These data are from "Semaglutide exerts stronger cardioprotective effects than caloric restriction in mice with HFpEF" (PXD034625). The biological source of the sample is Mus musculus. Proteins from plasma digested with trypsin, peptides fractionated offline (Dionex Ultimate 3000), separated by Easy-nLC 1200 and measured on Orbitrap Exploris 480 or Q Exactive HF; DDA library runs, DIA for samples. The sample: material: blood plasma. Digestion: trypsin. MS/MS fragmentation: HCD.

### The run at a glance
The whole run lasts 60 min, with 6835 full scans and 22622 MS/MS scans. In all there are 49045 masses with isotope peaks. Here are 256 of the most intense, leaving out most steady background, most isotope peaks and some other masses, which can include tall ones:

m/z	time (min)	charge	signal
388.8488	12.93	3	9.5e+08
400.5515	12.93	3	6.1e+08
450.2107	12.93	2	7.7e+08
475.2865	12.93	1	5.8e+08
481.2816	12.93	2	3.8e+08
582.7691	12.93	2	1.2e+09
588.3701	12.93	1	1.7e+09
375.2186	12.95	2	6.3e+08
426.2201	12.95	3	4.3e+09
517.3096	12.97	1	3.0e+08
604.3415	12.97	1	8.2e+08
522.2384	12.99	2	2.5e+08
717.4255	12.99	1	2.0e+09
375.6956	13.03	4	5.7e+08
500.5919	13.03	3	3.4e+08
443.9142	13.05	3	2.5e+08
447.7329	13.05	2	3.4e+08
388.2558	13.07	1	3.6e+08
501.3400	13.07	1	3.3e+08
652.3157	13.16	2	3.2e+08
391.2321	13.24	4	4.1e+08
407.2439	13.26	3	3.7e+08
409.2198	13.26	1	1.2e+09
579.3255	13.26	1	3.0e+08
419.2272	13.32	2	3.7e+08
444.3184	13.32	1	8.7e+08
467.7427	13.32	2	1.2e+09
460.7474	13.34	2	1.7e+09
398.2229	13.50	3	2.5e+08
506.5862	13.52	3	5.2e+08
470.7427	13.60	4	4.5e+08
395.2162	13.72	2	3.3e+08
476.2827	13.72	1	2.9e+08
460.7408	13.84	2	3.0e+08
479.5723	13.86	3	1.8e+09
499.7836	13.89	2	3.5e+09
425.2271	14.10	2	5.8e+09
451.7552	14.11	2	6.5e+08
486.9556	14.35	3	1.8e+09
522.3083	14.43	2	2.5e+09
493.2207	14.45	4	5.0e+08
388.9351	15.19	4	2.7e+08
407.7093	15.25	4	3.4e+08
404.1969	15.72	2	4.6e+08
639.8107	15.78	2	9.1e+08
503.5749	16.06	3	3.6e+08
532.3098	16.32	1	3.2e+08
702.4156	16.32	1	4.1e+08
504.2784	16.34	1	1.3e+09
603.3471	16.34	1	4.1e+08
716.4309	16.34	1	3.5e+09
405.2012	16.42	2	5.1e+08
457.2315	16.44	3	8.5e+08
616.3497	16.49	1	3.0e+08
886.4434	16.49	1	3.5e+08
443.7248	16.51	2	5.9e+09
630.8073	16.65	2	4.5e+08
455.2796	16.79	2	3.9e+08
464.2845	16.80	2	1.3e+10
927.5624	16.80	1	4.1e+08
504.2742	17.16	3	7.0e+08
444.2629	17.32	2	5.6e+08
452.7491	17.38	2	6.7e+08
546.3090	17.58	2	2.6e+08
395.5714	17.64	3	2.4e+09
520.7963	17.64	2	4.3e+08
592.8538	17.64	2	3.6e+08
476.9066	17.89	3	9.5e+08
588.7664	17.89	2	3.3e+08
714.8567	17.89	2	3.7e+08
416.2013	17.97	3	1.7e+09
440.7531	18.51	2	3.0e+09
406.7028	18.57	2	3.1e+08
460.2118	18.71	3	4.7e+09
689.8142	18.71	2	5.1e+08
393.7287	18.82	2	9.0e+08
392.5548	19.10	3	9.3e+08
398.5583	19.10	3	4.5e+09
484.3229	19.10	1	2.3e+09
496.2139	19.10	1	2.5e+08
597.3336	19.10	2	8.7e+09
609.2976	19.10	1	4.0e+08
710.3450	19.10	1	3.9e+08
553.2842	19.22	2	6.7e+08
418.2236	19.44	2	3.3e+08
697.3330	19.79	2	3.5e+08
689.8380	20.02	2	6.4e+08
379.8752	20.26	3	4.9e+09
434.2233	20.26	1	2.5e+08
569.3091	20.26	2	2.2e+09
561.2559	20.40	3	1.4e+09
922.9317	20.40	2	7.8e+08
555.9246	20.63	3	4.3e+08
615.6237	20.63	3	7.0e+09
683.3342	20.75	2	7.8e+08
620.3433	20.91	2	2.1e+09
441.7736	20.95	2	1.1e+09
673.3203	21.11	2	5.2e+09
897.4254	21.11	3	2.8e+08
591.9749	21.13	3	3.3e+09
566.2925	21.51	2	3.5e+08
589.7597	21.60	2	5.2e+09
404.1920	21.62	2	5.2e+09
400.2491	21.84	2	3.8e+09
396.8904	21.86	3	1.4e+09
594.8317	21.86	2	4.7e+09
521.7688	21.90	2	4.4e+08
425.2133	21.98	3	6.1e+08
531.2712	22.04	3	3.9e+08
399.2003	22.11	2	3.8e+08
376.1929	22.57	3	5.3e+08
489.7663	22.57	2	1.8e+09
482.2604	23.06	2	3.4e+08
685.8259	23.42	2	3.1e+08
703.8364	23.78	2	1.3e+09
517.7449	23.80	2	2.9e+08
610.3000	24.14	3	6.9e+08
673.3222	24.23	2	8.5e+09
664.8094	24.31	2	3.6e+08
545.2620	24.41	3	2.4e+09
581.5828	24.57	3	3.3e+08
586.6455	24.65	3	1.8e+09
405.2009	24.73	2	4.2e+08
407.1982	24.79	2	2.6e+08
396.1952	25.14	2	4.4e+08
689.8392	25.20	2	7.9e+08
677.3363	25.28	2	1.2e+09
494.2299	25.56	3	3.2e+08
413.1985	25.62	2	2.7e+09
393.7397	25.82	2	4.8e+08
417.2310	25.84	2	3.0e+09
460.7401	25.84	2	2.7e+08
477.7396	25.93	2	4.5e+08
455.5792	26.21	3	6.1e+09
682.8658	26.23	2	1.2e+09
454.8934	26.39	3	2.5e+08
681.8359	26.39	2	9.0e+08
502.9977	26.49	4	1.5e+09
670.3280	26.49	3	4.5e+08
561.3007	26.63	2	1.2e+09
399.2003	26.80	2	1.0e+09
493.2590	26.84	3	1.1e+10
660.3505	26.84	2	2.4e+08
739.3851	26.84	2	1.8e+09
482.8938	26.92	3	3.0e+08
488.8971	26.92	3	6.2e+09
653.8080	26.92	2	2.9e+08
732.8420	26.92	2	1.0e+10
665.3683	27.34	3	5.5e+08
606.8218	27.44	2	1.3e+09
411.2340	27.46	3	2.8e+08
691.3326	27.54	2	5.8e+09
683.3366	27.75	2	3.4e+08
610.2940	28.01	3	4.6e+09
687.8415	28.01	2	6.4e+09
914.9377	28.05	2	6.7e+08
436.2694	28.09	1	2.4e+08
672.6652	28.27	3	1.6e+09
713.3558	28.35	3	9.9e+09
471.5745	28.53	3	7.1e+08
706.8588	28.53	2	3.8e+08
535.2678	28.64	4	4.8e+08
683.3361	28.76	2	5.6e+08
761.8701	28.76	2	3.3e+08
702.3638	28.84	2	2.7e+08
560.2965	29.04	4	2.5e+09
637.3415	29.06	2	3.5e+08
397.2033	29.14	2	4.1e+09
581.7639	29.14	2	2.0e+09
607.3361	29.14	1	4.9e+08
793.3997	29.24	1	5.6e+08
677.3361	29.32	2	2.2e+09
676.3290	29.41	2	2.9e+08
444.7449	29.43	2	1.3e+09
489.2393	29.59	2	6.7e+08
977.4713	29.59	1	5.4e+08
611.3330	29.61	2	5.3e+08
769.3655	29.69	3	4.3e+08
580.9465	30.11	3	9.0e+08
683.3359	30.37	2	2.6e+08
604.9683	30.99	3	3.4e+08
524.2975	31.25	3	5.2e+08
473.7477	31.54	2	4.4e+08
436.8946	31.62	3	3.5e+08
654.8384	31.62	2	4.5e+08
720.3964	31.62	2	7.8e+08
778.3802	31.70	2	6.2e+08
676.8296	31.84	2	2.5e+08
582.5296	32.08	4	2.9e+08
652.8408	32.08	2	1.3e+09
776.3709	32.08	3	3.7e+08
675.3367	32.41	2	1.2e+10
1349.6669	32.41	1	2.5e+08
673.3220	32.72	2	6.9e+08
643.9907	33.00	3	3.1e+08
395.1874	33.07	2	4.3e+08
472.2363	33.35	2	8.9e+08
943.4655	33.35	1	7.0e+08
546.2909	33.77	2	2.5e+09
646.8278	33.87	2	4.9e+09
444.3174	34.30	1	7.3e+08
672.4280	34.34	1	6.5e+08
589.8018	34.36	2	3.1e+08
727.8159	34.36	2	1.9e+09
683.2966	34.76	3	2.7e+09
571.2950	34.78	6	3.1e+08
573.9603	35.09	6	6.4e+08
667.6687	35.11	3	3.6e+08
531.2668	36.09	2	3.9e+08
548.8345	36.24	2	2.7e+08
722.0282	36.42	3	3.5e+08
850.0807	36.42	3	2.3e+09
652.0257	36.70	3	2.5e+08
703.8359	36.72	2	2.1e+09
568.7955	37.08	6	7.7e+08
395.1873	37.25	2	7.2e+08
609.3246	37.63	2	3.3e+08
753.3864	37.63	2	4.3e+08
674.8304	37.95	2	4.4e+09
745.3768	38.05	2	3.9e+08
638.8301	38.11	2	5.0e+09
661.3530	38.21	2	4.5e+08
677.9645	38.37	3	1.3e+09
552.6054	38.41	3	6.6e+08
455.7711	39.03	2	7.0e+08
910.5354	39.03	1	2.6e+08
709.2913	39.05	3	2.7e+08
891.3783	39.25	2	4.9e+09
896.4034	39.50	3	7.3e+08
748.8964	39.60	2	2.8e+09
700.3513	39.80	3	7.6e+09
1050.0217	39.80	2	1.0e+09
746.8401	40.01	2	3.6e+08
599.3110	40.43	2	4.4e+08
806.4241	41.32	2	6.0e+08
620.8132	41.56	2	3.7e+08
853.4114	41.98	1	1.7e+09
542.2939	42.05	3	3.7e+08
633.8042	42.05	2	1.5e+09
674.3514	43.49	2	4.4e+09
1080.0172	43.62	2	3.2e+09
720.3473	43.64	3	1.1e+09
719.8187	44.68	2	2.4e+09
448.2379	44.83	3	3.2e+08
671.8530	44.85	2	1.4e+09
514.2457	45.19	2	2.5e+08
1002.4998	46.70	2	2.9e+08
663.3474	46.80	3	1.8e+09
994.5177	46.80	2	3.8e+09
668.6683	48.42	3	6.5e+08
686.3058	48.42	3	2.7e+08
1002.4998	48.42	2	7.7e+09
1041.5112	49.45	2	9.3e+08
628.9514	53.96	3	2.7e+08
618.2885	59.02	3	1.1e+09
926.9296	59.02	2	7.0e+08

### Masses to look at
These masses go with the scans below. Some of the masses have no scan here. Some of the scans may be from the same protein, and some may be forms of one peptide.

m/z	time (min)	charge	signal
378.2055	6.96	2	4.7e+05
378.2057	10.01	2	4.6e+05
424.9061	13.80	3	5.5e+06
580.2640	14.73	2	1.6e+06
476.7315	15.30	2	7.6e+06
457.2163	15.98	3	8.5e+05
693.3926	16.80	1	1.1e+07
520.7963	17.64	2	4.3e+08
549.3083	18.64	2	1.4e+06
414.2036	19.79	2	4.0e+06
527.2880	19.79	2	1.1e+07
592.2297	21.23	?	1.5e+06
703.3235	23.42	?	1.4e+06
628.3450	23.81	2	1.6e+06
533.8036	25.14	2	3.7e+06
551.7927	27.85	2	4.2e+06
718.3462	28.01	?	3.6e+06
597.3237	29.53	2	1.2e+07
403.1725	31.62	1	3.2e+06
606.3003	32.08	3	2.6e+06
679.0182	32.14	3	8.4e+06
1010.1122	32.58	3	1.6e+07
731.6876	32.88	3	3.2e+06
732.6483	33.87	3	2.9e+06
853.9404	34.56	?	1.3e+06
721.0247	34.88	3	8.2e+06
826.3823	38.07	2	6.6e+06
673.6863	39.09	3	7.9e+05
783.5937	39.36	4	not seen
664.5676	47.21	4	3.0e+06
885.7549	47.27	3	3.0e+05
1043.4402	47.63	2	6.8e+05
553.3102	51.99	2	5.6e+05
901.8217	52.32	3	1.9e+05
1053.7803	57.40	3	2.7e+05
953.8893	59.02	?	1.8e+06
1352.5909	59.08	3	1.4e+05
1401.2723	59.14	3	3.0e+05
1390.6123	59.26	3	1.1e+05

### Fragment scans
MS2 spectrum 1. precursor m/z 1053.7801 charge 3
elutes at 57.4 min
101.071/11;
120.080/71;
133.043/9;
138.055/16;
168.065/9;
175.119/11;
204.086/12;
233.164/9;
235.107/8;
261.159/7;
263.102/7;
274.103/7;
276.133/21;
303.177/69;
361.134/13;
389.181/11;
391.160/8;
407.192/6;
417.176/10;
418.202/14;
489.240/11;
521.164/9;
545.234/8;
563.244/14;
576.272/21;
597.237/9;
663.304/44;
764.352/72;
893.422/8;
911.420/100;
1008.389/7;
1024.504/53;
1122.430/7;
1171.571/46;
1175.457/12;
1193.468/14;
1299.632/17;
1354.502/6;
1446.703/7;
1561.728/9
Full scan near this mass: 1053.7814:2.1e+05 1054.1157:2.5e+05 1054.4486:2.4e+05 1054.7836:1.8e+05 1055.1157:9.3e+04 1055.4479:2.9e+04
Ion assignments:
101.071 imm. Q
120.080 imm. F
133.043 imm. C(cam)
175.119 y1
233.164 internal-FL-28
235.107 internal-DF-28
261.159 internal-FL
263.102 internal-DF
274.103 internal-SAD
276.133 internal-FQ
303.177 y2
361.134 internal-SSAD
391.160 internal-DFQ
417.176 b4-18
418.202 y3
489.240 y4
545.234 b5-18
563.244 b5
576.272 y5
663.304 y6
764.352 y7
911.420 y8
1008.389 b9
1024.504 y9
1122.430 b10
1171.571 y10
1175.457 b11-18
1193.468 b11
1299.632 y11
1446.703 y12
1561.728 y13
Assignment: ETGFQSDQDNAC[+57.0215]SSADFQFLFTSSADQR
Confidence: very strong
From: Complement component C7 (C7, D3YXF5)

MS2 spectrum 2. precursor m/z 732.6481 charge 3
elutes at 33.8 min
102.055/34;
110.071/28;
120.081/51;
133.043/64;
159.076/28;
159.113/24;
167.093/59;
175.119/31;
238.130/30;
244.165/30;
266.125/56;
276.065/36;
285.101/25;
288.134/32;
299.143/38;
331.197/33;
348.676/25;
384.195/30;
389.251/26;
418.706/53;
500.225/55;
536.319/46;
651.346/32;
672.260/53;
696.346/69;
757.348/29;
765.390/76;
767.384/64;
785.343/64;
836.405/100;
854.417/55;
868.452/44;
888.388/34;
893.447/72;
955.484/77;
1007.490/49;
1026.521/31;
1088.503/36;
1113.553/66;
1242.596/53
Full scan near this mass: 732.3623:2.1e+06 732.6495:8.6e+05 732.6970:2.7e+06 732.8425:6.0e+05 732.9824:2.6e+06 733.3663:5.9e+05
Ion assignments:
102.055 imm. E
110.071 imm. H
120.081 imm. F
133.043 imm. C(cam)
175.119 y1
285.101 b2
389.251 y3
536.319 y4
651.346 y5
672.260 b6
757.348 a7
765.390 y6
785.343 b7
893.447 y8
1007.490 y9
Assignment: M[+15.9949]HGLC[+57.0215]GIC[+57.0215]DENGANDFTLR
Confidence: very strong
From: von Willebrand factor (Vwf, Q8CIZ8)

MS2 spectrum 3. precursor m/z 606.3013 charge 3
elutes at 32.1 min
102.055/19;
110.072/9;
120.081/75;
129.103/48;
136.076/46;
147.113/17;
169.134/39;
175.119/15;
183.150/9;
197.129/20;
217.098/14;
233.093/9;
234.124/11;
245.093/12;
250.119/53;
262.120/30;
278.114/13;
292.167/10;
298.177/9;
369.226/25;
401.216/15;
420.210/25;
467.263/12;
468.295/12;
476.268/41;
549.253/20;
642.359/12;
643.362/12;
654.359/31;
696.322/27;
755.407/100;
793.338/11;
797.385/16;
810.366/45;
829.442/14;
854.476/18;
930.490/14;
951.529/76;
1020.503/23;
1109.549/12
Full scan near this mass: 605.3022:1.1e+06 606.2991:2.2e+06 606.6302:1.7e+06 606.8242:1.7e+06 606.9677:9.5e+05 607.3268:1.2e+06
Ion assignments:
102.055 imm. E
120.081 imm. F
129.103 y1-18
136.076 imm. Y
147.113 y1
250.119 a2
278.114 b2
420.210 y4
549.253 y5
696.322 y6
793.338 y7-17
797.385 b6
810.366 y7
1020.503 y9
Assignment: NYYKVEPLNFEGSEK
Confidence: strong
From: Beta-hexosaminidase subunit beta (Hexb, P20060)
Probable second peptide in the scan: FNPVTGEVPPR/2 at m/z 606.82, with y1 175.119, b2 262.120, y3 369.226, y4 468.295, y6 654.359, y7 755.407, y8 854.476, y9 951.529

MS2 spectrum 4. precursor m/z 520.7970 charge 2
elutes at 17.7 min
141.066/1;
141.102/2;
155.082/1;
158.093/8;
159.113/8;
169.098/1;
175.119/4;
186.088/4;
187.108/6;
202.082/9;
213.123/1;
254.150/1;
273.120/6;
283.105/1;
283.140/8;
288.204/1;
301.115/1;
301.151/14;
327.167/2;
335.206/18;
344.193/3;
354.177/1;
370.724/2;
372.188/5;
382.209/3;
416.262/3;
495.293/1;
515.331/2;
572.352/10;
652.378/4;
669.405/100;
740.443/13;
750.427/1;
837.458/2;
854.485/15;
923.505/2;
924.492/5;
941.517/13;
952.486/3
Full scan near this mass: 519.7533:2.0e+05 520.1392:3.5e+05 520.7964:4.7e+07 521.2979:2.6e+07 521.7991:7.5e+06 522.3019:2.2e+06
Ion assignments:
155.082 internal-PG
158.093 y1-17
159.113 a2
169.098 b2-18
175.119 y1
186.088 internal-NA
187.108 b2
202.082 internal-SN
254.150 internal-PGV
273.120 internal-SNA
283.140 b3-18
288.204 y2
301.151 b3
335.206 y6^2
344.193 a4
354.177 b4-18
370.724 y7^2
372.188 b4
382.209 internal-PGVQ
416.262 y3
495.293 internal-PGVQI
515.331 y4
572.352 y5
652.378 y6-17
669.405 y6
740.443 y7
837.458 y8-17
854.485 y8
923.505 y9-18
924.492 y9-17
941.517 y9
Assignment: VSNAPGVQIR
Confidence: very strong
From: Phosphatidylcholine-sterol acyltransferase (Lcat, P16301)

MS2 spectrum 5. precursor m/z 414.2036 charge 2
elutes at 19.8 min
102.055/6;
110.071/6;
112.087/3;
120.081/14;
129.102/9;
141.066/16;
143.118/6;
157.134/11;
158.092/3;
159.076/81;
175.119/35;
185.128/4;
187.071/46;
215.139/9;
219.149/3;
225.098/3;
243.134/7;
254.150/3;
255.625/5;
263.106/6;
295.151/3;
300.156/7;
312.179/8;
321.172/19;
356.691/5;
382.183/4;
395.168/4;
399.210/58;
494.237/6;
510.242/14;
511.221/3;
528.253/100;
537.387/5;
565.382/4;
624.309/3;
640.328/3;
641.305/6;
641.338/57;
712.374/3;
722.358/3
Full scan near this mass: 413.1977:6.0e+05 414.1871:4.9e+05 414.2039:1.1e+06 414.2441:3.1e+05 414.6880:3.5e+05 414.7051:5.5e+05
Ion assignments:
102.055 imm. E
110.071 imm. H
112.087 imm. R-17
157.134 internal-AL-28
158.092 y1-17
159.076 a2
175.119 y1
185.128 internal-AL
187.071 b2
215.139 internal-LE-28
225.098 internal-SH
243.134 internal-LE
255.625 y4-18^2
295.151 y2-17
300.156 b3
312.179 y2
321.172 y5^2
356.691 y6^2
382.183 y3-17
399.210 y3
510.242 y4-18
511.221 y4-17
528.253 y4
624.309 y5-17
641.338 y5
712.374 y6
Assignment: DALESHR
Confidence: very strong
From: Sulfhydryl oxidase 1 (Qsox1, Q8BND5)

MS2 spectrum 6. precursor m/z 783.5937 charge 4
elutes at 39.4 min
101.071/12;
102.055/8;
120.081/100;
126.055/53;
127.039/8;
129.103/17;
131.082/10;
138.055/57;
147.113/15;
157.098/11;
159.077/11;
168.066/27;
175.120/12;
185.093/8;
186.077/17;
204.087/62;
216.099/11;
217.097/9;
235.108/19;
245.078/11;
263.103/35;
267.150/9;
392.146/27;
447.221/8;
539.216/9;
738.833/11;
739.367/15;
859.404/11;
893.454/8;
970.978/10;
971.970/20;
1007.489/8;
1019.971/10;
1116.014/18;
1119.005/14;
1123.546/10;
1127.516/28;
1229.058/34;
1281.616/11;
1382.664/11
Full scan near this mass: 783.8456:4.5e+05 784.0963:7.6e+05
Ion assignments:
101.071 imm. Q
102.055 imm. E
120.081 imm. F
138.055 HexNAc fragment oxonium
168.066 HexNAc-2H2O oxonium
175.120 y1
186.077 HexNAc-H2O oxonium
204.087 HexNAc oxonium
216.099 b2
217.097 internal-SF-18
235.108 internal-SF
245.078 internal-ED
738.833 y12^2
859.404 y14^2
1019.971 y17^2
1127.516 Y0^2
1229.058 Y1^2
Assignment: TNSSFIQGFVDHVKEDC[+57.0215]DR, glycosylated (about 876 Da of glycan, composition uncertain), taking the precursor as the M+1 isotope peak
Confidence: strong
From: Prosaposin (Psap, Q61207)

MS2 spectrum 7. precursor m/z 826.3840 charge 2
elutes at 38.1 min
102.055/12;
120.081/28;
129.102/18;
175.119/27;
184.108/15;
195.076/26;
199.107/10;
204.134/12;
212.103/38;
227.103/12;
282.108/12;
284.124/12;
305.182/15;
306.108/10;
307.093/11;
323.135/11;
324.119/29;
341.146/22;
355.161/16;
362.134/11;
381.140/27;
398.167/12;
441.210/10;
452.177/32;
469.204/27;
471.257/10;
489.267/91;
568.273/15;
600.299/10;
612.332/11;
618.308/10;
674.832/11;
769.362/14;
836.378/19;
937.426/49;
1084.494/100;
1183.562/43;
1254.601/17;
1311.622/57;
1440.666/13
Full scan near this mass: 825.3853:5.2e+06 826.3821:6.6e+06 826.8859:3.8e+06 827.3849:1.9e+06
Ion assignments:
102.055 imm. E
120.081 imm. F
129.102 y1-18
184.108 a2
195.076 b2-17
199.107 internal-PE-28
204.134 y2
212.103 b2
227.103 internal-PE
284.124 internal-PEG
305.182 y3
323.135 b3-18
324.119 b3-17
341.146 b3
355.161 internal-PEGA
381.140 b4-17
398.167 b4
441.210 a5
452.177 b5-17
469.204 b5
471.257 y5-18
489.267 y5
568.273 b6
600.299 y6-18
618.308 y6
769.362 y14^2
836.378 y7
937.426 y8
1084.494 y9
1183.562 y10
1254.601 y11
1311.622 y12
1440.666 y13
Assignment: NPEGAVFTW[+31.9898]EPSTGK
Confidence: strong
From: Ig-like domain-containing protein (Q9DCD9)

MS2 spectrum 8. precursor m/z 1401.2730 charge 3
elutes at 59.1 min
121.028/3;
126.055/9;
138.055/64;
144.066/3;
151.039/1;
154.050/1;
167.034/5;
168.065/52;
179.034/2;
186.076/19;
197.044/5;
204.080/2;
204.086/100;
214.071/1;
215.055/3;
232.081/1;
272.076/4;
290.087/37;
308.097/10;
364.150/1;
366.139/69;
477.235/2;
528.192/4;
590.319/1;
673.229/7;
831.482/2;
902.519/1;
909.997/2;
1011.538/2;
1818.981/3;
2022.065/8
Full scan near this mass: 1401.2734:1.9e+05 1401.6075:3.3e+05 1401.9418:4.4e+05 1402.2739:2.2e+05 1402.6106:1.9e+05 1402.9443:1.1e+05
Ion assignments:
138.055 HexNAc fragment oxonium
144.066 HexNAc fragment oxonium
168.065 HexNAc-2H2O oxonium
186.076 HexNAc-H2O oxonium
204.086 HexNAc oxonium
290.087 NeuGc-H2O oxonium
308.097 NeuGc oxonium
364.150 b3
366.139 HexHexNAc oxonium
477.235 b4
528.192 Hex2HexNAc oxonium
590.319 b5
831.482 y7
902.519 y8
909.997 Y0^2
1011.538 Y1^2
1818.981 Y0
2022.065 Y1
Assignment: FSELIVNNATEELLVK, glycosylated (about 2383 Da of glycan, composition uncertain)
Confidence: strong
From: Prosaposin (Psap, Q61207)

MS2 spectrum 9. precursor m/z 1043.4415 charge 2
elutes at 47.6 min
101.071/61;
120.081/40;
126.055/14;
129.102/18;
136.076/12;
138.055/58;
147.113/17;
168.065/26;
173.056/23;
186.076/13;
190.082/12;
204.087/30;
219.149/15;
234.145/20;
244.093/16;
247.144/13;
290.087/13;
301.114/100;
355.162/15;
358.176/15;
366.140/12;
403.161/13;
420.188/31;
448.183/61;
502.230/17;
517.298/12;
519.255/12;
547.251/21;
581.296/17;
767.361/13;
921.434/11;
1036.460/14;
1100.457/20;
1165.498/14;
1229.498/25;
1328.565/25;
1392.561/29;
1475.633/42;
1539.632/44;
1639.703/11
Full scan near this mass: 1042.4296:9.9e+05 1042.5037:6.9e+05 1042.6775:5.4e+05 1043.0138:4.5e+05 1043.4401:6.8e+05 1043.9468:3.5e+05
Ion assignments:
101.071 imm. Q
120.081 imm. F
129.102 y1-18
136.076 imm. Y
147.113 y1
173.056 b2
219.149 internal-FV-28
234.145 y2
244.093 internal-DQ
247.144 internal-FV
301.114 b3
420.188 a4
448.183 b4
517.298 y5-64
519.255 a5
547.251 b5
581.296 y5
767.361 y7
921.434 y8-64
1036.460 y9-64
1100.457 y9
1165.498 y10-64
1229.498 y10
1328.565 y11-64
1392.561 y11
1475.633 y12-64
1539.632 y12
Assignment: GDQFVFYEDW[+31.9898]GETM[+15.9949]VSK
Confidence: strong
From: Acylamino-acid-releasing enzyme (Apeh, Q8R146)

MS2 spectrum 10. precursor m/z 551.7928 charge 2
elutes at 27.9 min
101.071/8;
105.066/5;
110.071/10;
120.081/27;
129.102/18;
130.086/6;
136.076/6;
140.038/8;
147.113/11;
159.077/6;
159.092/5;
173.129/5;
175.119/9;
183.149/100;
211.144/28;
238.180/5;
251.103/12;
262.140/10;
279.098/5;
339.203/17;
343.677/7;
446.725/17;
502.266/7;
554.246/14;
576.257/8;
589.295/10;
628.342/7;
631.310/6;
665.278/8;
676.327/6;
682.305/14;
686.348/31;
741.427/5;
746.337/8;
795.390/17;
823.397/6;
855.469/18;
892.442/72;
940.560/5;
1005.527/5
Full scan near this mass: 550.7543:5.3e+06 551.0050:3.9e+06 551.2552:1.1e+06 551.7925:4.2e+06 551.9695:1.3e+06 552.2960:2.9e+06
Ion assignments:
101.071 imm. Q
129.102 y1-18
130.086 y1-17
136.076 imm. Y
147.113 y1
183.149 a2
211.144 b2
262.140 y2
339.203 internal-PLQ
446.725 y7^2
502.266 internal-PLQY
554.246 y4
631.310 internal-PLQYE
665.278 y5-17
682.305 y5
746.337 internal-PLQYED
795.390 y6
892.442 y7
1005.527 y8
Assignment: PLPLQYEDK
Confidence: very strong
From: Complement factor D (Cfd, P03953)

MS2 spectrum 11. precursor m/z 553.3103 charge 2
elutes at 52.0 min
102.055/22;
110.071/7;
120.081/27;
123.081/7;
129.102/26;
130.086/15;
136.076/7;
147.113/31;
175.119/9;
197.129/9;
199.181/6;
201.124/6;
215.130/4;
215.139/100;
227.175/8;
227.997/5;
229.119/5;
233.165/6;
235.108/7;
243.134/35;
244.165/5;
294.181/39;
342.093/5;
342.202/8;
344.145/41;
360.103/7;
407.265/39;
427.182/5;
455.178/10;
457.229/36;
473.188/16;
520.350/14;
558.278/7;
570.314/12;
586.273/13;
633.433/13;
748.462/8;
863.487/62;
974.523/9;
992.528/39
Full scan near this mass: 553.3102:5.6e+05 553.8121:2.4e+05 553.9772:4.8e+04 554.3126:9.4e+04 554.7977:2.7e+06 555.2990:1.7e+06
Ion assignments:
102.055 imm. E
120.081 imm. F
129.102 y1-18
130.086 y1-17
147.113 y1
199.181 internal-LI-28
201.124 internal-DL-28
215.139 a2
227.175 internal-LI
229.119 internal-DL
243.134 b2
294.181 y2
342.093 internal-EDD-18
342.202 internal-DLI
344.145 internal-DDL
360.103 internal-EDD
407.265 y3
455.178 b4-18
457.229 internal-DDLI
473.188 b4
520.350 y4
558.278 a5
586.273 b5
633.433 y5
748.462 y6
863.487 y7
974.523 y8-18
992.528 y8
Assignment: LEDDLILFK
Confidence: very strong
From: Complement factor D (Cfd, P03953)

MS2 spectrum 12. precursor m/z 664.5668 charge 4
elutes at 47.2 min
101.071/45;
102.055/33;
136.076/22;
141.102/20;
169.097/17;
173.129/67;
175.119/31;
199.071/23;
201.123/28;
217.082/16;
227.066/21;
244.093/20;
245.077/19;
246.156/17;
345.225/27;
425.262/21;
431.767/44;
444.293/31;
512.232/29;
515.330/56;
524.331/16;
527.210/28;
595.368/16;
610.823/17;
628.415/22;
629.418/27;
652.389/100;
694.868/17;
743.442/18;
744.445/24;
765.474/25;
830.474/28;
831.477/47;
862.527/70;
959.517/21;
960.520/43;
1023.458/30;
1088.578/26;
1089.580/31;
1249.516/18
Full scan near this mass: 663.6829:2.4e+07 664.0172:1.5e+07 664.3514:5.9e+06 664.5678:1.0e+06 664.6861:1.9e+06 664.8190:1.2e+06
Ion assignments:
102.055 a1
136.076 imm. Y
141.102 internal-PA-28
169.097 internal-PA
175.119 y1
217.082 a2
227.066 b2-18
244.093 internal-GGE
245.077 b2
425.262 y3
431.767 y8^2
524.331 y4
527.210 internal-PAGGED
595.368 y5
610.823 y12^2
652.389 y6
694.868 y14^2
765.474 y7
862.527 y8
960.520 y9-17
1088.578 y10-18
1089.580 y10-18 iso1
1249.516 b10-18
Assignment: EDPAYLHYYDPAGGEDPLGAVHLR
Confidence: strong
From: Pleckstrin (Plek, Q9JHK5)
Probable second peptide in the scan: TVQDALSSVQESDIAVVAR/3 at m/z 663.35, with b2 201.123, y2 246.156, y3 345.225, y4 444.293, y5 515.330, y6 628.415, y7 743.442, y8 830.474, y9 959.517

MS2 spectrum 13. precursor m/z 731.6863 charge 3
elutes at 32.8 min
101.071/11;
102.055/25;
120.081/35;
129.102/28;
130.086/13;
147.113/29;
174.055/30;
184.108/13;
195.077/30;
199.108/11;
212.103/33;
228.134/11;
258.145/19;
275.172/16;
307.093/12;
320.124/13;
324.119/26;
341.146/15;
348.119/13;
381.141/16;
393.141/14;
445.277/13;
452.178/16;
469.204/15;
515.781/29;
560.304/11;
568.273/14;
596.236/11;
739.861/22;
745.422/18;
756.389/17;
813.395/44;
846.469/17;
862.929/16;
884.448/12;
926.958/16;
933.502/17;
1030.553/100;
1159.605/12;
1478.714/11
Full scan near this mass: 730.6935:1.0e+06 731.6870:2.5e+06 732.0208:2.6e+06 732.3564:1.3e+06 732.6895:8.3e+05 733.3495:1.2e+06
Against scan 7, this peptide measures about 541.28 Da heavier. Shared peaks include that scan's b2, b3, b5 and b6. Moved by the same mass: scan 7's y2 to 745.422 (y7 here), y3 to 846.469 (y8 here), y5 to 1030.553 (y10 here), y6 to 1159.605 (y11 here), y8 to 1478.714 (y13 here).
Ion assignments:
101.071 imm. Q
102.055 imm. E
120.081 imm. F
129.102 y1-18
130.086 y1-17
147.113 y1
184.108 a2
195.077 b2-17
212.103 b2
228.134 internal-VQ
258.145 y2-17
275.172 y2
320.124 internal-TW[+31.9898]
324.119 b3-17
341.146 b3
348.119 internal-W[+31.9898]E
381.141 b4-17
445.277 y4
452.178 b5-17
469.204 b5
515.781 y10^2
560.304 y5
568.273 b6
596.236 internal-FTW[+31.9898]E
739.861 y13^2
745.422 y7
813.395 y14^2
846.469 y8
862.929 y15^2
926.958 y17^2
933.502 y9
1030.553 y10
1159.605 y11
1478.714 y13
Assignment: NPEGAVFTW[+31.9898]EPSTGKDAVQK
Confidence: strong
From: Ig-like domain-containing protein (Q9DCD9)

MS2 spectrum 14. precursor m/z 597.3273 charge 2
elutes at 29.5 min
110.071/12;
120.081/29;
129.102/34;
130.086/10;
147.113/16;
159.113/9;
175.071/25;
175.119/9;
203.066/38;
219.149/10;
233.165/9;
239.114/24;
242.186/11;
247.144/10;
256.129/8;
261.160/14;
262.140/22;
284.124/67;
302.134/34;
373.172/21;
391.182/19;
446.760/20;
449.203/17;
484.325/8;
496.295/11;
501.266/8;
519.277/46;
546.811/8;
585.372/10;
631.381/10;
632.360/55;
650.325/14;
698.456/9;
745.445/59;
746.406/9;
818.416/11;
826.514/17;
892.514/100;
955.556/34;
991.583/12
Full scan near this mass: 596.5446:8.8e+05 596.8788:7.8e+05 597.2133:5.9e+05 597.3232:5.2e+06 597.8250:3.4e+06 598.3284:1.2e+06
Ion assignments: -
Assignment: none found
Seems to contain ions of: THEQLTPLVR/2 at m/z 597.34, with y1 175.119, b2 239.114, y4 484.325, y5 585.372, y6 698.456, y7 826.514, y8 955.556

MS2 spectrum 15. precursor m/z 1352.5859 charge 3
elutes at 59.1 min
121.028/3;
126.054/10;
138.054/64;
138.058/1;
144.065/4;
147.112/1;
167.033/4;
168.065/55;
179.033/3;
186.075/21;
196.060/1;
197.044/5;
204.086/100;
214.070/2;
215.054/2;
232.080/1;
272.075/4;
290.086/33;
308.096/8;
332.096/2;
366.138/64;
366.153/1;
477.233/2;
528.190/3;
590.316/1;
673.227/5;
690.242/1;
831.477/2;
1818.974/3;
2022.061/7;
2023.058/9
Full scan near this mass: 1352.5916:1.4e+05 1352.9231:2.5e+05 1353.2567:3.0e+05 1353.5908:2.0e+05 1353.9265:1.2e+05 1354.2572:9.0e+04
Ion assignments:
138.054 HexNAc fragment oxonium
144.065 HexNAc fragment oxonium
147.112 y1
168.065 HexNAc-2H2O oxonium
186.075 HexNAc-H2O oxonium
204.086 HexNAc oxonium
290.086 NeuGc-H2O oxonium
308.096 NeuGc oxonium
366.138 HexHexNAc oxonium
477.233 b4
528.190 Hex2HexNAc oxonium
590.316 b5
831.477 y7
1818.974 Y0
2022.061 Y1
2023.058 Y1 iso1
Assignment: FSELIVNN[+2236.7623]ATEELLVK
Confidence: strong
From: Prosaposin (Psap, Q61207)

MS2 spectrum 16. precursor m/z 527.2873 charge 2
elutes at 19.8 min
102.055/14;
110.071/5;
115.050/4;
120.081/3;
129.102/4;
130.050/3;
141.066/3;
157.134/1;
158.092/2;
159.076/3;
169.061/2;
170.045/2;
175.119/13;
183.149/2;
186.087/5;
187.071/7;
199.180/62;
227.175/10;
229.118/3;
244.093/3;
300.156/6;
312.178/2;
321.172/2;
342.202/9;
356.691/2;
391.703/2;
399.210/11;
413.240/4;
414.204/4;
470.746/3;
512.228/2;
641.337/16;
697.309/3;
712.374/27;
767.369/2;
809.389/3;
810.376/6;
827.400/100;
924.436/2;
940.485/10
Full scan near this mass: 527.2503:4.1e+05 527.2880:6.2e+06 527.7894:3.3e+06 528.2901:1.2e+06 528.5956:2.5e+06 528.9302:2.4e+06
Compared with scan 5, the neutral mass is about 226.17 Da heavier. The two peak together, so the shorter may have broken off the longer in the ion source. The peaks in common include that scan's y1, y2, y3, y5, y5^2, y6 and y6^2. Moved by the same mass: that scan's b2 to 413.240 (b4 here).
Ion assignments:
102.055 imm. E
110.071 imm. H
158.092 y1-17
159.076 internal-DA-28
175.119 y1
187.071 internal-DA
199.180 a2
227.175 b2
229.118 internal-ID
300.156 internal-IDA
312.178 y2
321.172 y5^2
342.202 b3
356.691 y6^2
399.210 y3
413.240 b4
414.204 y7^2
470.746 y8^2
641.337 y5
712.374 y6
809.389 y7-18
810.376 y7-17
827.400 y7
940.485 y8
Assignment: LIDALESHR
Confidence: very strong
From: Sulfhydryl oxidase 1 (Qsox1, Q8BND5)

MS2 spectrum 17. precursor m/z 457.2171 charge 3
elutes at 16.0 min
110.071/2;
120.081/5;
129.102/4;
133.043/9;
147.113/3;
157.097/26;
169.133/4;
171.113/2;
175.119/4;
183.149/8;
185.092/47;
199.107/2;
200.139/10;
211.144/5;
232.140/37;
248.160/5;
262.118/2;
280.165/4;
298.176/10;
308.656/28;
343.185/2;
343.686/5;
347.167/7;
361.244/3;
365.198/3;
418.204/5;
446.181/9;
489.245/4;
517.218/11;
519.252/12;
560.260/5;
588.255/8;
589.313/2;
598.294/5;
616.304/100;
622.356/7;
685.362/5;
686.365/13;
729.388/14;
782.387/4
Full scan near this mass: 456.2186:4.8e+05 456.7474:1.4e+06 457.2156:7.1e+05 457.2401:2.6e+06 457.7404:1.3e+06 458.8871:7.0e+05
Ion assignments:
120.081 imm. F
129.102 y1-18
133.043 imm. C(cam)
147.113 y1
248.160 y2
361.244 y3
446.181 b3
517.218 b4
560.260 a5
588.255 b5
622.356 y6
782.387 y7
Assignment: RC[+57.0215]EAAC[+57.0215]GGFLTK
Confidence: strong
From: Bone morphogenetic protein 1 (Bmp1, P98063)

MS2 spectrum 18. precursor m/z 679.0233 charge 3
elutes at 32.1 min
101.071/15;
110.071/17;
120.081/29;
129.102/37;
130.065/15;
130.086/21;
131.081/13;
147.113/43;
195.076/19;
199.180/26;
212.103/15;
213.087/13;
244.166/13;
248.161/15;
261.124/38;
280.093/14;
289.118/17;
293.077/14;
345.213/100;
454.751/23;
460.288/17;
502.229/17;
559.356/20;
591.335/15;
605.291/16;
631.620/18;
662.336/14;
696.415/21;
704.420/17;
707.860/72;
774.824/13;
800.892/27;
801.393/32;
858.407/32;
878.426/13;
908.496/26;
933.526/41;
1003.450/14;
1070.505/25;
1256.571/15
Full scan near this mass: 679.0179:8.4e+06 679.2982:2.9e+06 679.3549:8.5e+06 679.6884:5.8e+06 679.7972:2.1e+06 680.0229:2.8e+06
Ion assignments:
101.071 imm. Q
129.102 y1-18
130.086 y1-17
147.113 y1
502.229 b9^2
591.335 y5
704.420 y6
933.526 y8
1003.450 b9
Assignment: KAIGEM[+15.9949]DNQVTQLTTELK
Confidence: strong
From: Collectin-11 (Colec11, Q3SXB8)

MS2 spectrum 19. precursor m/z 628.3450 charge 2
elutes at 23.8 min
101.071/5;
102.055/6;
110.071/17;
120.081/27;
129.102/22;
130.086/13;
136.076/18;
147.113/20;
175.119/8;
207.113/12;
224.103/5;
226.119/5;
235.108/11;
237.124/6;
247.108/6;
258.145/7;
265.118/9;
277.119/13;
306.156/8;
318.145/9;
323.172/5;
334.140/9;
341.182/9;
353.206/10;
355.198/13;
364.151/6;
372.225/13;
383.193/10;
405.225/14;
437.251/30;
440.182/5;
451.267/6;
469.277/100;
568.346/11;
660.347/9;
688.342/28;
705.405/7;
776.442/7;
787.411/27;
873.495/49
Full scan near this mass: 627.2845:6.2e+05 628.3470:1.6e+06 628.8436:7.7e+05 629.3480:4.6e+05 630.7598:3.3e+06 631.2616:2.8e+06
Ion assignments:
101.071 imm. Q
110.071 imm. H
129.102 y1-18
130.086 y1-17
147.113 y1
226.119 internal-PQ
258.145 y2-17
306.156 internal-PAH
323.172 internal-PPQ
353.206 y6^2
355.198 y3-17
372.225 y3
383.193 b4
405.225 internal-PAHV
437.251 y8^2
451.267 y4-18
469.277 y4
568.346 y5
660.347 a7
688.342 b7
705.405 y6
776.442 y7
787.411 b8
873.495 y8
Assignment: [-17.0265]-QSALPAHVPPQK
Confidence: very strong
From: Prosaposin (Psap, Q61207)

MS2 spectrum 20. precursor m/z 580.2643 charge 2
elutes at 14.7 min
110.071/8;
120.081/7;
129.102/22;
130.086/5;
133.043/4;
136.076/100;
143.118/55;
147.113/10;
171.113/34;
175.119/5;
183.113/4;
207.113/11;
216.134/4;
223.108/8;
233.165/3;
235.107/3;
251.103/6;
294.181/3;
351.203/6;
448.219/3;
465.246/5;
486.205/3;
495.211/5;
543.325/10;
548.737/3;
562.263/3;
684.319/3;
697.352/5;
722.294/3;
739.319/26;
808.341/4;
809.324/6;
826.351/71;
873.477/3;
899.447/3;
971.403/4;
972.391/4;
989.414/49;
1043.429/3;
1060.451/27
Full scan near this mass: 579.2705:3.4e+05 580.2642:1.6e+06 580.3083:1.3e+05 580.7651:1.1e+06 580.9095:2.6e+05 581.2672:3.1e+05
Ion assignments:
120.081 imm. F
129.102 y1-18
130.086 y1-17
133.043 imm. C(cam)
136.076 imm. Y
143.118 a2
147.113 y1
171.113 b2
207.113 internal-AY-28
223.108 internal-YS-28
235.107 internal-AY
251.103 internal-YS
294.181 y2
351.203 y3
448.219 y4-17
465.246 y4
486.205 y8-18^2
495.211 y8^2
562.263 y5-17
722.294 y6-17
739.319 y6
808.341 y7-18
809.324 b7
826.351 y7
971.403 y8-18
972.391 y8-17
989.414 y8
1043.429 y9-17
1060.451 y9
Assignment: VAYSC[+57.0215]NNGFK
Confidence: very strong
From: Complement decay-accelerating factor, GPI-anchored (Cd55, Q61475) (or a close relative)

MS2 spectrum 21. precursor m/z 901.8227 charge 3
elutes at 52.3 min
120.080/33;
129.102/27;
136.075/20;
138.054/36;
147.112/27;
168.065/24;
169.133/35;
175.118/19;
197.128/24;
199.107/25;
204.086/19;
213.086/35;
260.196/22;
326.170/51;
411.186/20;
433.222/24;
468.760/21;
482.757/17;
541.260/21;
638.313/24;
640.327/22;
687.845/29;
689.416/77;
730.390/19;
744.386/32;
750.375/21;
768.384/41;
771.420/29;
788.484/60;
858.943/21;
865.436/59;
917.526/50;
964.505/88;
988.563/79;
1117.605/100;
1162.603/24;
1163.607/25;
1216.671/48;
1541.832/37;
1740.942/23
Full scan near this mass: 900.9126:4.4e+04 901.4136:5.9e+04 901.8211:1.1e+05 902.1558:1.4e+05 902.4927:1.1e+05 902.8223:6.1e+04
Ion assignments:
129.102 y1-18
147.112 y1
169.133 a2
197.128 b2
199.107 internal-PT
213.086 internal-PD
260.196 y2
326.170 internal-PDL
411.186 internal-PTPD
433.222 b8^2
482.757 b9^2
541.260 internal-PGEEK
640.327 b6
687.845 b13^2
689.416 y7
744.386 b14^2
750.375 b7-18
768.384 b7
771.420 y15^2
788.484 y8
865.436 b8
917.526 y9
964.505 b9
988.563 y10
1117.605 y11
1162.603 b11
1163.607 b11 iso1
1216.671 y12
1541.832 y15
Assignment: VPGEEKQPVPTPDLVEAEVGSTALLK
Confidence: very strong
From: Cell surface glycoprotein MUC18 (Mcam, Q8R2Y2)

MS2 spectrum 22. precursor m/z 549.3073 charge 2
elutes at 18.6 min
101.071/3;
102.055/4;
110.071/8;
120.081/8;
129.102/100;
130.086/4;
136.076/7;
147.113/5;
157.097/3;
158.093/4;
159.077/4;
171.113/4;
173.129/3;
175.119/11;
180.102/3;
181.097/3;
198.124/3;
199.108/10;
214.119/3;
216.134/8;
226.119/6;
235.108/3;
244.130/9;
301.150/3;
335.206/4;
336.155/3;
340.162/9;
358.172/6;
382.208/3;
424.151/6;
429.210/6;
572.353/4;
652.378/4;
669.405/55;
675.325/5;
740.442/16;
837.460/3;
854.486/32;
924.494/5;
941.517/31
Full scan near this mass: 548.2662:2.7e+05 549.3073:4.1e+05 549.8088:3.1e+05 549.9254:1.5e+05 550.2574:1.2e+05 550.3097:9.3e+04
Relative to scan 4, the neutral mass is about 57.02 Da heavier. Shared peaks include scan 4's y1, y5, y6, y6^2, y7, y8 and y9. Moved by the same mass: that scan's b2 to 244.130, b3 to 358.172, b4 to 429.210.
Ion assignments:
101.071 imm. Q
129.102 a1
157.097 b1
158.093 y1-17
175.119 y1
216.134 a2
226.119 b2-18
244.130 b2
335.206 y6^2
340.162 b3-18
358.172 b3
382.208 internal-PGVQ
429.210 b4
572.353 y5
652.378 y6-17
669.405 y6
740.442 y7
837.460 y8-17
854.486 y8
924.494 y9-17
941.517 y9
Assignment: [+57.0215]-VSNAPGVQIR
Confidence: strong
From: Phosphatidylcholine-sterol acyltransferase (Lcat, P16301)

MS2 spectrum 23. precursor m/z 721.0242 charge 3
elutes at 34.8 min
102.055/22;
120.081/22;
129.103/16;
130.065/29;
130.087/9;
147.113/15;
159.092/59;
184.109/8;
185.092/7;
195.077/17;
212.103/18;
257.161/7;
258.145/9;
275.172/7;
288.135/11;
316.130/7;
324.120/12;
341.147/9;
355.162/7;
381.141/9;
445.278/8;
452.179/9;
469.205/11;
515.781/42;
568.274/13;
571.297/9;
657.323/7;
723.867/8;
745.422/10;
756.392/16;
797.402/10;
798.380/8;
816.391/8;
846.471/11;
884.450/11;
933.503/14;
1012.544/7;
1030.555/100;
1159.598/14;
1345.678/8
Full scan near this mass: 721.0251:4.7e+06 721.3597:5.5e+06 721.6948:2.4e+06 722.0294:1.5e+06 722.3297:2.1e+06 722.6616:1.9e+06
Compared with scan 13, the neutral mass is about 31.99 Da lighter. The peaks in common include that scan's y2, y4, y7, y8, y9, y10, y10^2 and y11. Moved by the same mass, divided by the ion's charge: that scan's y13^2 to 723.867, y14^2 to 797.402.
Ion assignments:
102.055 imm. E
120.081 imm. F
129.103 y1-18
130.087 y1-17
147.113 y1
159.092 imm. W
184.109 a2
185.092 internal-PS
195.077 b2-17
212.103 b2
257.161 y2-18
258.145 y2-17
275.172 y2
288.135 internal-TW
316.130 internal-WE
324.120 b3-17
341.147 b3
355.162 internal-PEGA
381.141 b4-17
445.278 y4
452.179 b5-17
469.205 b5
515.781 y10^2
568.274 b6
571.297 y11-18^2
723.867 y13^2
745.422 y7
797.402 y14^2
798.380 b8-18
816.391 b8
846.471 y8
933.503 y9
1012.544 y10-18
1030.555 y10
1159.598 y11
1345.678 y12
Assignment: NPEGAVFTWEPSTGKDAVQK
Confidence: very strong
From: Ig-like domain-containing protein (Q9DCD9)

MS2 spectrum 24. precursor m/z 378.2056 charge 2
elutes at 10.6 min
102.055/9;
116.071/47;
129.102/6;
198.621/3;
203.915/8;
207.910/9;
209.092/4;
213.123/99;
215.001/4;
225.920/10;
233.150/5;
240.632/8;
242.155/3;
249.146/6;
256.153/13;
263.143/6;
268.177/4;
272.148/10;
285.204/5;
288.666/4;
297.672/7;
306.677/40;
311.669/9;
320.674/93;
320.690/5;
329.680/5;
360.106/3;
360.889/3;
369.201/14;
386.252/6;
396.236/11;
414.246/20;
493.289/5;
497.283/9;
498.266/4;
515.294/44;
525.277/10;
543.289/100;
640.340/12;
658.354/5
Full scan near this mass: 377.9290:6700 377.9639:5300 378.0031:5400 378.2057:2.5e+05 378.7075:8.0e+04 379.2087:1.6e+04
Ion assignments: -
Assignment: no confident match

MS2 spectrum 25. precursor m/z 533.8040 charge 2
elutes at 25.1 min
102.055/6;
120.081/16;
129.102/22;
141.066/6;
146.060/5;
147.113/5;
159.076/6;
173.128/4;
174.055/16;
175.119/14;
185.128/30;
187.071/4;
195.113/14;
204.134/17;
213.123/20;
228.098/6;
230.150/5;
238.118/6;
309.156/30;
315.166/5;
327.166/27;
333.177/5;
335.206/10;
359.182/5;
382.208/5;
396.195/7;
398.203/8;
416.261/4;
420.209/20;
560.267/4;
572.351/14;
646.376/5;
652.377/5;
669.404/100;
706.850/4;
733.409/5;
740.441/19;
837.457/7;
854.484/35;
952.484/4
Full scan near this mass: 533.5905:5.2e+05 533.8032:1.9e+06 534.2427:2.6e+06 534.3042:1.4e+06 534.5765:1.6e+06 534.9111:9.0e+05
Against scan 4, the neutral mass is about 26.01 Da heavier. Recurring here: scan 4's y1, y3, y5, y6, y6^2, y7 and y8. Moved by the same mass: scan 4's b2 to 213.123, b3 to 327.166, b4 to 398.203.
Ion assignments:
175.119 y1
185.128 a2
195.113 b2-18
213.123 b2
309.156 b3-18
327.166 b3
335.206 y6^2
382.208 internal-PGVQ
398.203 b4
416.261 y3
572.351 y5
652.377 y6-17
669.404 y6
740.441 y7
837.457 y8-17
854.484 y8
Assignment: [+26.0157]-VSNAPGVQIR
Confidence: strong
From: Phosphatidylcholine-sterol acyltransferase (Lcat, P16301)

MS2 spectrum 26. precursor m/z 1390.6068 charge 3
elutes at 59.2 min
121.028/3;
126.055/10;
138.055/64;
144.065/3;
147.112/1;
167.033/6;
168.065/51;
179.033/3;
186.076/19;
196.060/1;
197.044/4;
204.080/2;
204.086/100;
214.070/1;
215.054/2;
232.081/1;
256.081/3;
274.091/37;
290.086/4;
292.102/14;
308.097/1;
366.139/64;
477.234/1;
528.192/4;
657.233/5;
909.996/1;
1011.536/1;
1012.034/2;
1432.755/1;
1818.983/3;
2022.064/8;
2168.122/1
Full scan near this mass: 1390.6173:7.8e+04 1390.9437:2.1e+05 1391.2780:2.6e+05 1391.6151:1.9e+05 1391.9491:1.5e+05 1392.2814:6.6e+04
Ion assignments: -
Assignment: unassigned

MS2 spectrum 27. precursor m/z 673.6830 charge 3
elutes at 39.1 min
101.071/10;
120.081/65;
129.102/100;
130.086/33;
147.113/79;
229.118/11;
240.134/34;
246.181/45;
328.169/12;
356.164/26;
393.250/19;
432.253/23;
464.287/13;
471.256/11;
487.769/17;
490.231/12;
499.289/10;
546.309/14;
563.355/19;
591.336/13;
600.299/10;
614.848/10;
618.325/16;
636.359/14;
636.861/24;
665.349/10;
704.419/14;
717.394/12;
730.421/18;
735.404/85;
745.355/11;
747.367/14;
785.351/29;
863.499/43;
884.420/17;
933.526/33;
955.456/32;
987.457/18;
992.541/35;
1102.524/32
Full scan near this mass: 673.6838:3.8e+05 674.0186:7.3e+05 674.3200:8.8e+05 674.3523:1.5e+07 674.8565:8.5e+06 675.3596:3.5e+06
Against scan 18, the neutral mass is about 16.02 Da lighter. The peaks in common include that scan's y1, y5, y6 and y8.
Ion assignments:
101.071 imm. Q
129.102 y1-18
130.086 y1-17
147.113 y1
499.289 b5
591.336 y5
704.419 y6
745.355 b7
933.526 y8
987.457 b9
Assignment: KAIGEMDNQVTQLTTELK
Confidence: strong
From: Collectin-11 (Colec11, Q3SXB8)

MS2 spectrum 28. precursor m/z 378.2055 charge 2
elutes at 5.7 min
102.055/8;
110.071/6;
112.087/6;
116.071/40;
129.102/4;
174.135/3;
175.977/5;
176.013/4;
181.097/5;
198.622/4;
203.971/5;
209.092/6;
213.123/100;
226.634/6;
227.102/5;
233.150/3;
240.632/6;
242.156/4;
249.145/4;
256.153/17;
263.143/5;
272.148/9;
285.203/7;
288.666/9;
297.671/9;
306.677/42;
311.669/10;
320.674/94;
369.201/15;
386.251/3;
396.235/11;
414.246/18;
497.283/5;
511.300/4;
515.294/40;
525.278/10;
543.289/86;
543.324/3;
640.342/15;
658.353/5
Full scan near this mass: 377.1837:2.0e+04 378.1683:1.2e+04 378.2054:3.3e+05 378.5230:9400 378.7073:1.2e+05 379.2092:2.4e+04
Ion assignments: -
Assignment: unassigned

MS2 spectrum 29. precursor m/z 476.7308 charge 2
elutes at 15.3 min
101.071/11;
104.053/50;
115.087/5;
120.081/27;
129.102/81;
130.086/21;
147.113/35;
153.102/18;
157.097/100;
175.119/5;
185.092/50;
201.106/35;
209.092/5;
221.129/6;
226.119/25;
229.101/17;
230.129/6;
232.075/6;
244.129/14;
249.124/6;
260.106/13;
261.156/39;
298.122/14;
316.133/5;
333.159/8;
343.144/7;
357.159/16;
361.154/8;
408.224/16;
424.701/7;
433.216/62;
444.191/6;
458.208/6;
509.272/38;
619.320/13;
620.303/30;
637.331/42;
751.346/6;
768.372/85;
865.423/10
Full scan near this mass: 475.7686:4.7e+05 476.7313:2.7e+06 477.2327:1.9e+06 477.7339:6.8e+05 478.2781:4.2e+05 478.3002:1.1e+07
Ion assignments:
101.071 imm. Q
104.053 imm. M
120.081 imm. F
129.102 y1-18
130.086 y1-17
147.113 y1
157.097 a2
185.092 b2
201.106 internal-PM-28
221.129 internal-TF-28
229.101 internal-PM
244.129 y2-17
249.124 internal-TF
260.106 internal-MQ
261.156 y2
298.122 b3-18
316.133 b3
343.144 internal-MQT-18
357.159 internal-PMQ
361.154 internal-MQT
408.224 y3
424.701 y7-17^2
433.216 y7^2
444.191 b4
458.208 internal-PMQT
509.272 y4
619.320 y5-18
620.303 y5-17
637.331 y5
751.346 y6-17
768.372 y6
865.423 y7
Assignment: SPMQTFNK
Confidence: very strong
From: Collectin-11 (Colec11, Q3SXB8)

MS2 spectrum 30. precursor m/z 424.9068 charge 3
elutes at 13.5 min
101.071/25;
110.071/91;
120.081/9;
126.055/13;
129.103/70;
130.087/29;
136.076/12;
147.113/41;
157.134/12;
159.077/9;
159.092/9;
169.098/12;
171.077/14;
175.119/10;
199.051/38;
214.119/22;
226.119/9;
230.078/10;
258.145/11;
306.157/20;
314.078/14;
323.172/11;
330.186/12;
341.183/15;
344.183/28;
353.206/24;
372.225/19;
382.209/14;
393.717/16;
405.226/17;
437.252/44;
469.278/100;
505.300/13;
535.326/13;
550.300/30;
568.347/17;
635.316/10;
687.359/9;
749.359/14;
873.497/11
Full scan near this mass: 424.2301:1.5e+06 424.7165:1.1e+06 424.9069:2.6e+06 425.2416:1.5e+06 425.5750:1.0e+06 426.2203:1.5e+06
Relative to scan 19, this peptide measures about 17.02 Da heavier. Recurring here: that scan's y1, y3, y4, y5, y6^2, y8 and y8^2.
Ion assignments:
101.071 a1
110.071 imm. H
129.103 y1-18
130.087 y1-17
147.113 y1
159.077 internal-SA
169.098 internal-PA
226.119 internal-PQ
258.145 y2-17
306.157 internal-PAH
323.172 internal-PPQ
344.183 b7-18^2
353.206 y6^2
372.225 y3
382.209 b4-18
393.717 b8-18^2
405.226 internal-PAHV
437.252 y8^2
469.278 y4
550.300 b6-18
568.347 y5
687.359 b7-18
873.497 y8
Assignment: QSALPAHVPPQK
Confidence: very strong
From: Prosaposin (Psap, Q61207)

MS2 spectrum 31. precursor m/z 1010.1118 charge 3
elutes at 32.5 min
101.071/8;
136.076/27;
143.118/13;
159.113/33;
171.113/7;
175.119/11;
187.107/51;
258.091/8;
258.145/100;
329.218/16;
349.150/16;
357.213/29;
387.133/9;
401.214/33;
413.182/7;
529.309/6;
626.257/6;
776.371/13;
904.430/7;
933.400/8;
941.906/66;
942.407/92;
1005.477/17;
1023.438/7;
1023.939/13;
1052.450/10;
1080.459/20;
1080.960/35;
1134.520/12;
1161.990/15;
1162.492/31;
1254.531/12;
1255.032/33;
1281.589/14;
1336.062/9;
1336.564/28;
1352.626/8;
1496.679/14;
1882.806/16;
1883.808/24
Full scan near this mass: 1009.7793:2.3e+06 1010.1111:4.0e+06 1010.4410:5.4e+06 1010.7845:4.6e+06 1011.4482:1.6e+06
Ion assignments:
101.071 imm. Q
136.076 imm. Y
143.118 internal-VA-28
159.113 a2
171.113 internal-VA
175.119 y1
187.107 b2
258.091 internal-PC[+57.0215]
258.145 b3
329.218 a4
349.150 internal-YGQ
357.213 b4
387.133 internal-PC[+57.0215]E
401.214 y3
529.309 y4
776.371 y6
904.430 y7
933.400 y16-17^2
941.906 y16^2
942.407 y16^2 iso1
1005.477 y8
1023.438 y17^2
1023.939 y17^2 iso1
1080.459 y19^2
1080.960 y19^2 iso1
1134.520 y9
1161.990 y20^2
1162.492 y20^2 iso1
1254.531 y22^2
1255.032 y22^2 iso1
1281.589 y10
1336.062 y23^2
1336.564 y23^2 iso1
1352.626 y11
1496.679 y13
1882.806 y16
1883.808 y16 iso1
Assignment: SVAVYGQYGGYPC[+57.0215]EGSAFETQSC[+57.0215]KPER at M+1
Confidence: strong
From: Complement component C7 (C7, D3YXF5)

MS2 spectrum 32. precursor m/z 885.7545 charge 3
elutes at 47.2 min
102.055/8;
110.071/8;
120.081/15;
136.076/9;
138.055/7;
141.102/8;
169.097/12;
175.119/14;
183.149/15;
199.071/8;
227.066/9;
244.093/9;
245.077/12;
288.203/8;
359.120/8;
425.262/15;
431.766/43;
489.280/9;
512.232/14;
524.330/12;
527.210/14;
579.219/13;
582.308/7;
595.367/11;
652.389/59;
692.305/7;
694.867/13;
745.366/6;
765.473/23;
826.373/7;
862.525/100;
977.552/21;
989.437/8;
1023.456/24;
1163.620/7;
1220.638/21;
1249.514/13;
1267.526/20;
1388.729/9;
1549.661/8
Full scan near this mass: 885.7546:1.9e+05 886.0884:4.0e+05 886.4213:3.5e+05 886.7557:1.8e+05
Same neutral mass as scan 12, in a different charge state and at about the same time. The peaks in common include scan 12's y3, y4, y5, y6, y7, y8, y8^2 and y14^2.
Ion assignments:
102.055 a1
110.071 imm. H
136.076 imm. Y
141.102 internal-PA-28
169.097 internal-PA
175.119 y1
227.066 b2-18
244.093 internal-GGE
245.077 b2
288.203 y2
359.120 internal-GGED
425.262 y3
431.766 y8^2
489.280 y9^2
524.330 y4
527.210 internal-PAGGED
579.219 internal-HYYD
582.308 y11^2
595.367 y5
652.389 y6
694.867 y14^2
745.366 internal-PAYLHY
765.473 y7
826.373 b7
862.525 y8
977.552 y9
989.437 b8
1163.620 y11
1220.638 y12
1249.514 b10-18
1267.526 b10
1388.729 y14
1549.661 b14
Assignment: EDPAYLHYYDPAGGEDPLGAVHLR
Confidence: very strong
From: Pleckstrin (Plek, Q9JHK5)

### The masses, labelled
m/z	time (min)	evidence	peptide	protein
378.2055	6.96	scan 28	no label	-
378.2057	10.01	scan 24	no label	-
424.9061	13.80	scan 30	QSALPAHVPPQK	Psap
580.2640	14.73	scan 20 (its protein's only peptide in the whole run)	VAYSC[+57.0215]NNGFK	Cd55 (or a close relative) (rests on one peptide)
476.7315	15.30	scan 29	SPMQTFNK	Colec11
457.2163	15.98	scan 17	RC[+57.0215]EAAC[+57.0215]GGFLTK	Bmp1
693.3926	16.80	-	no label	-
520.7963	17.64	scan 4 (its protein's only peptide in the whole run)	VSNAPGVQIR	Lcat (rests on one peptide)
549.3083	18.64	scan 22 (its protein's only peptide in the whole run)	[+57.0215]-VSNAPGVQIR	Lcat (rests on one peptide)
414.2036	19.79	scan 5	DALESHR	Qsox1
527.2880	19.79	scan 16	LIDALESHR	Qsox1
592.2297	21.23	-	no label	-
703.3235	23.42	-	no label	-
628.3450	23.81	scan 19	[-17.0265]-QSALPAHVPPQK	Psap
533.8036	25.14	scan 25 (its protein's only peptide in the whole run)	[+26.0157]-VSNAPGVQIR	Lcat (rests on one peptide)
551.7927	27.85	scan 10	PLPLQYEDK	Cfd
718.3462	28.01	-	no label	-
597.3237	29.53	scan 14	no label	-
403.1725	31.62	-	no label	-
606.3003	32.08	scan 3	NYYKVEPLNFEGSEK	Hexb
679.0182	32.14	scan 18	KAIGEM[+15.9949]DNQVTQLTTELK	Colec11
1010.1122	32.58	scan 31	SVAVYGQYGGYPC[+57.0215]EGSAFETQSC[+57.0215]KPER at M+1	C7
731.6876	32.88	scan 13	NPEGAVFTW[+31.9898]EPSTGKDAVQK	Ig-like domain-containing protein (Q9DCD9)
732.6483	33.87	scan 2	M[+15.9949]HGLC[+57.0215]GIC[+57.0215]DENGANDFTLR	Vwf
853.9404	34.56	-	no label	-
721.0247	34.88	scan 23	NPEGAVFTWEPSTGKDAVQK	Ig-like domain-containing protein (Q9DCD9)
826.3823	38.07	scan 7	NPEGAVFTW[+31.9898]EPSTGK	Ig-like domain-containing protein (Q9DCD9)
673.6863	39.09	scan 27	KAIGEMDNQVTQLTTELK	Colec11
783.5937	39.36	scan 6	TNSSFIQGFVDHVKEDC[+57.0215]DR with an N-glycan of about 876 Da, composition not settled, taking the precursor as the M+1 isotope peak	Psap
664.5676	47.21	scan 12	EDPAYLHYYDPAGGEDPLGAVHLR	Plek
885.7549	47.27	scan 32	EDPAYLHYYDPAGGEDPLGAVHLR	Plek
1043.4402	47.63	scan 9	GDQFVFYEDW[+31.9898]GETM[+15.9949]VSK	Apeh
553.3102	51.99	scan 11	LEDDLILFK	Cfd
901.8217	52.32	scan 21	VPGEEKQPVPTPDLVEAEVGSTALLK	Mcam
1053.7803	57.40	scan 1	ETGFQSDQDNAC[+57.0215]SSADFQFLFTSSADQR	C7
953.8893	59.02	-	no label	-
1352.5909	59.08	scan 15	FSELIVNN[+2236.7623]ATEELLVK	Psap
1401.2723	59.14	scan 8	FSELIVNNATEELLVK carrying about 2383 Da of N-glycan of unsettled composition	Psap
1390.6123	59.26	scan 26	no label	-

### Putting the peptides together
- Scans 1 and 31: 2 peptides of Complement component C7 (C7, D3YXF5). These scans cover residues 51-77 and 325-352 of its 845 residues.
- Scans 5 and 16: 2 peptides of Sulfhydryl oxidase 1 (Qsox1, Q8BND5). These scans cover residues 153-161 of its 748 residues.
- Scans 6, 8, 15, 19 and 30: 3 peptides of Prosaposin (Psap, Q61207). These scans cover residues 213-231, 327-342 and 426-437 of its 557 residues.
- Scans 7, 13 and 23: 2 peptides of Ig-like domain-containing protein (Q9DCD9). These scans cover residues 227-246 of its 426 residues.
- Scans 10 and 11: 2 peptides of Complement factor D (Cfd, P03953). These scans cover residues 112-120 and 133-141 of its 259 residues.
- Scans 18, 27 and 29: 2 peptides of Collectin-11 (Colec11, Q3SXB8). These scans cover residues 121-138 and 221-228 of its 272 residues.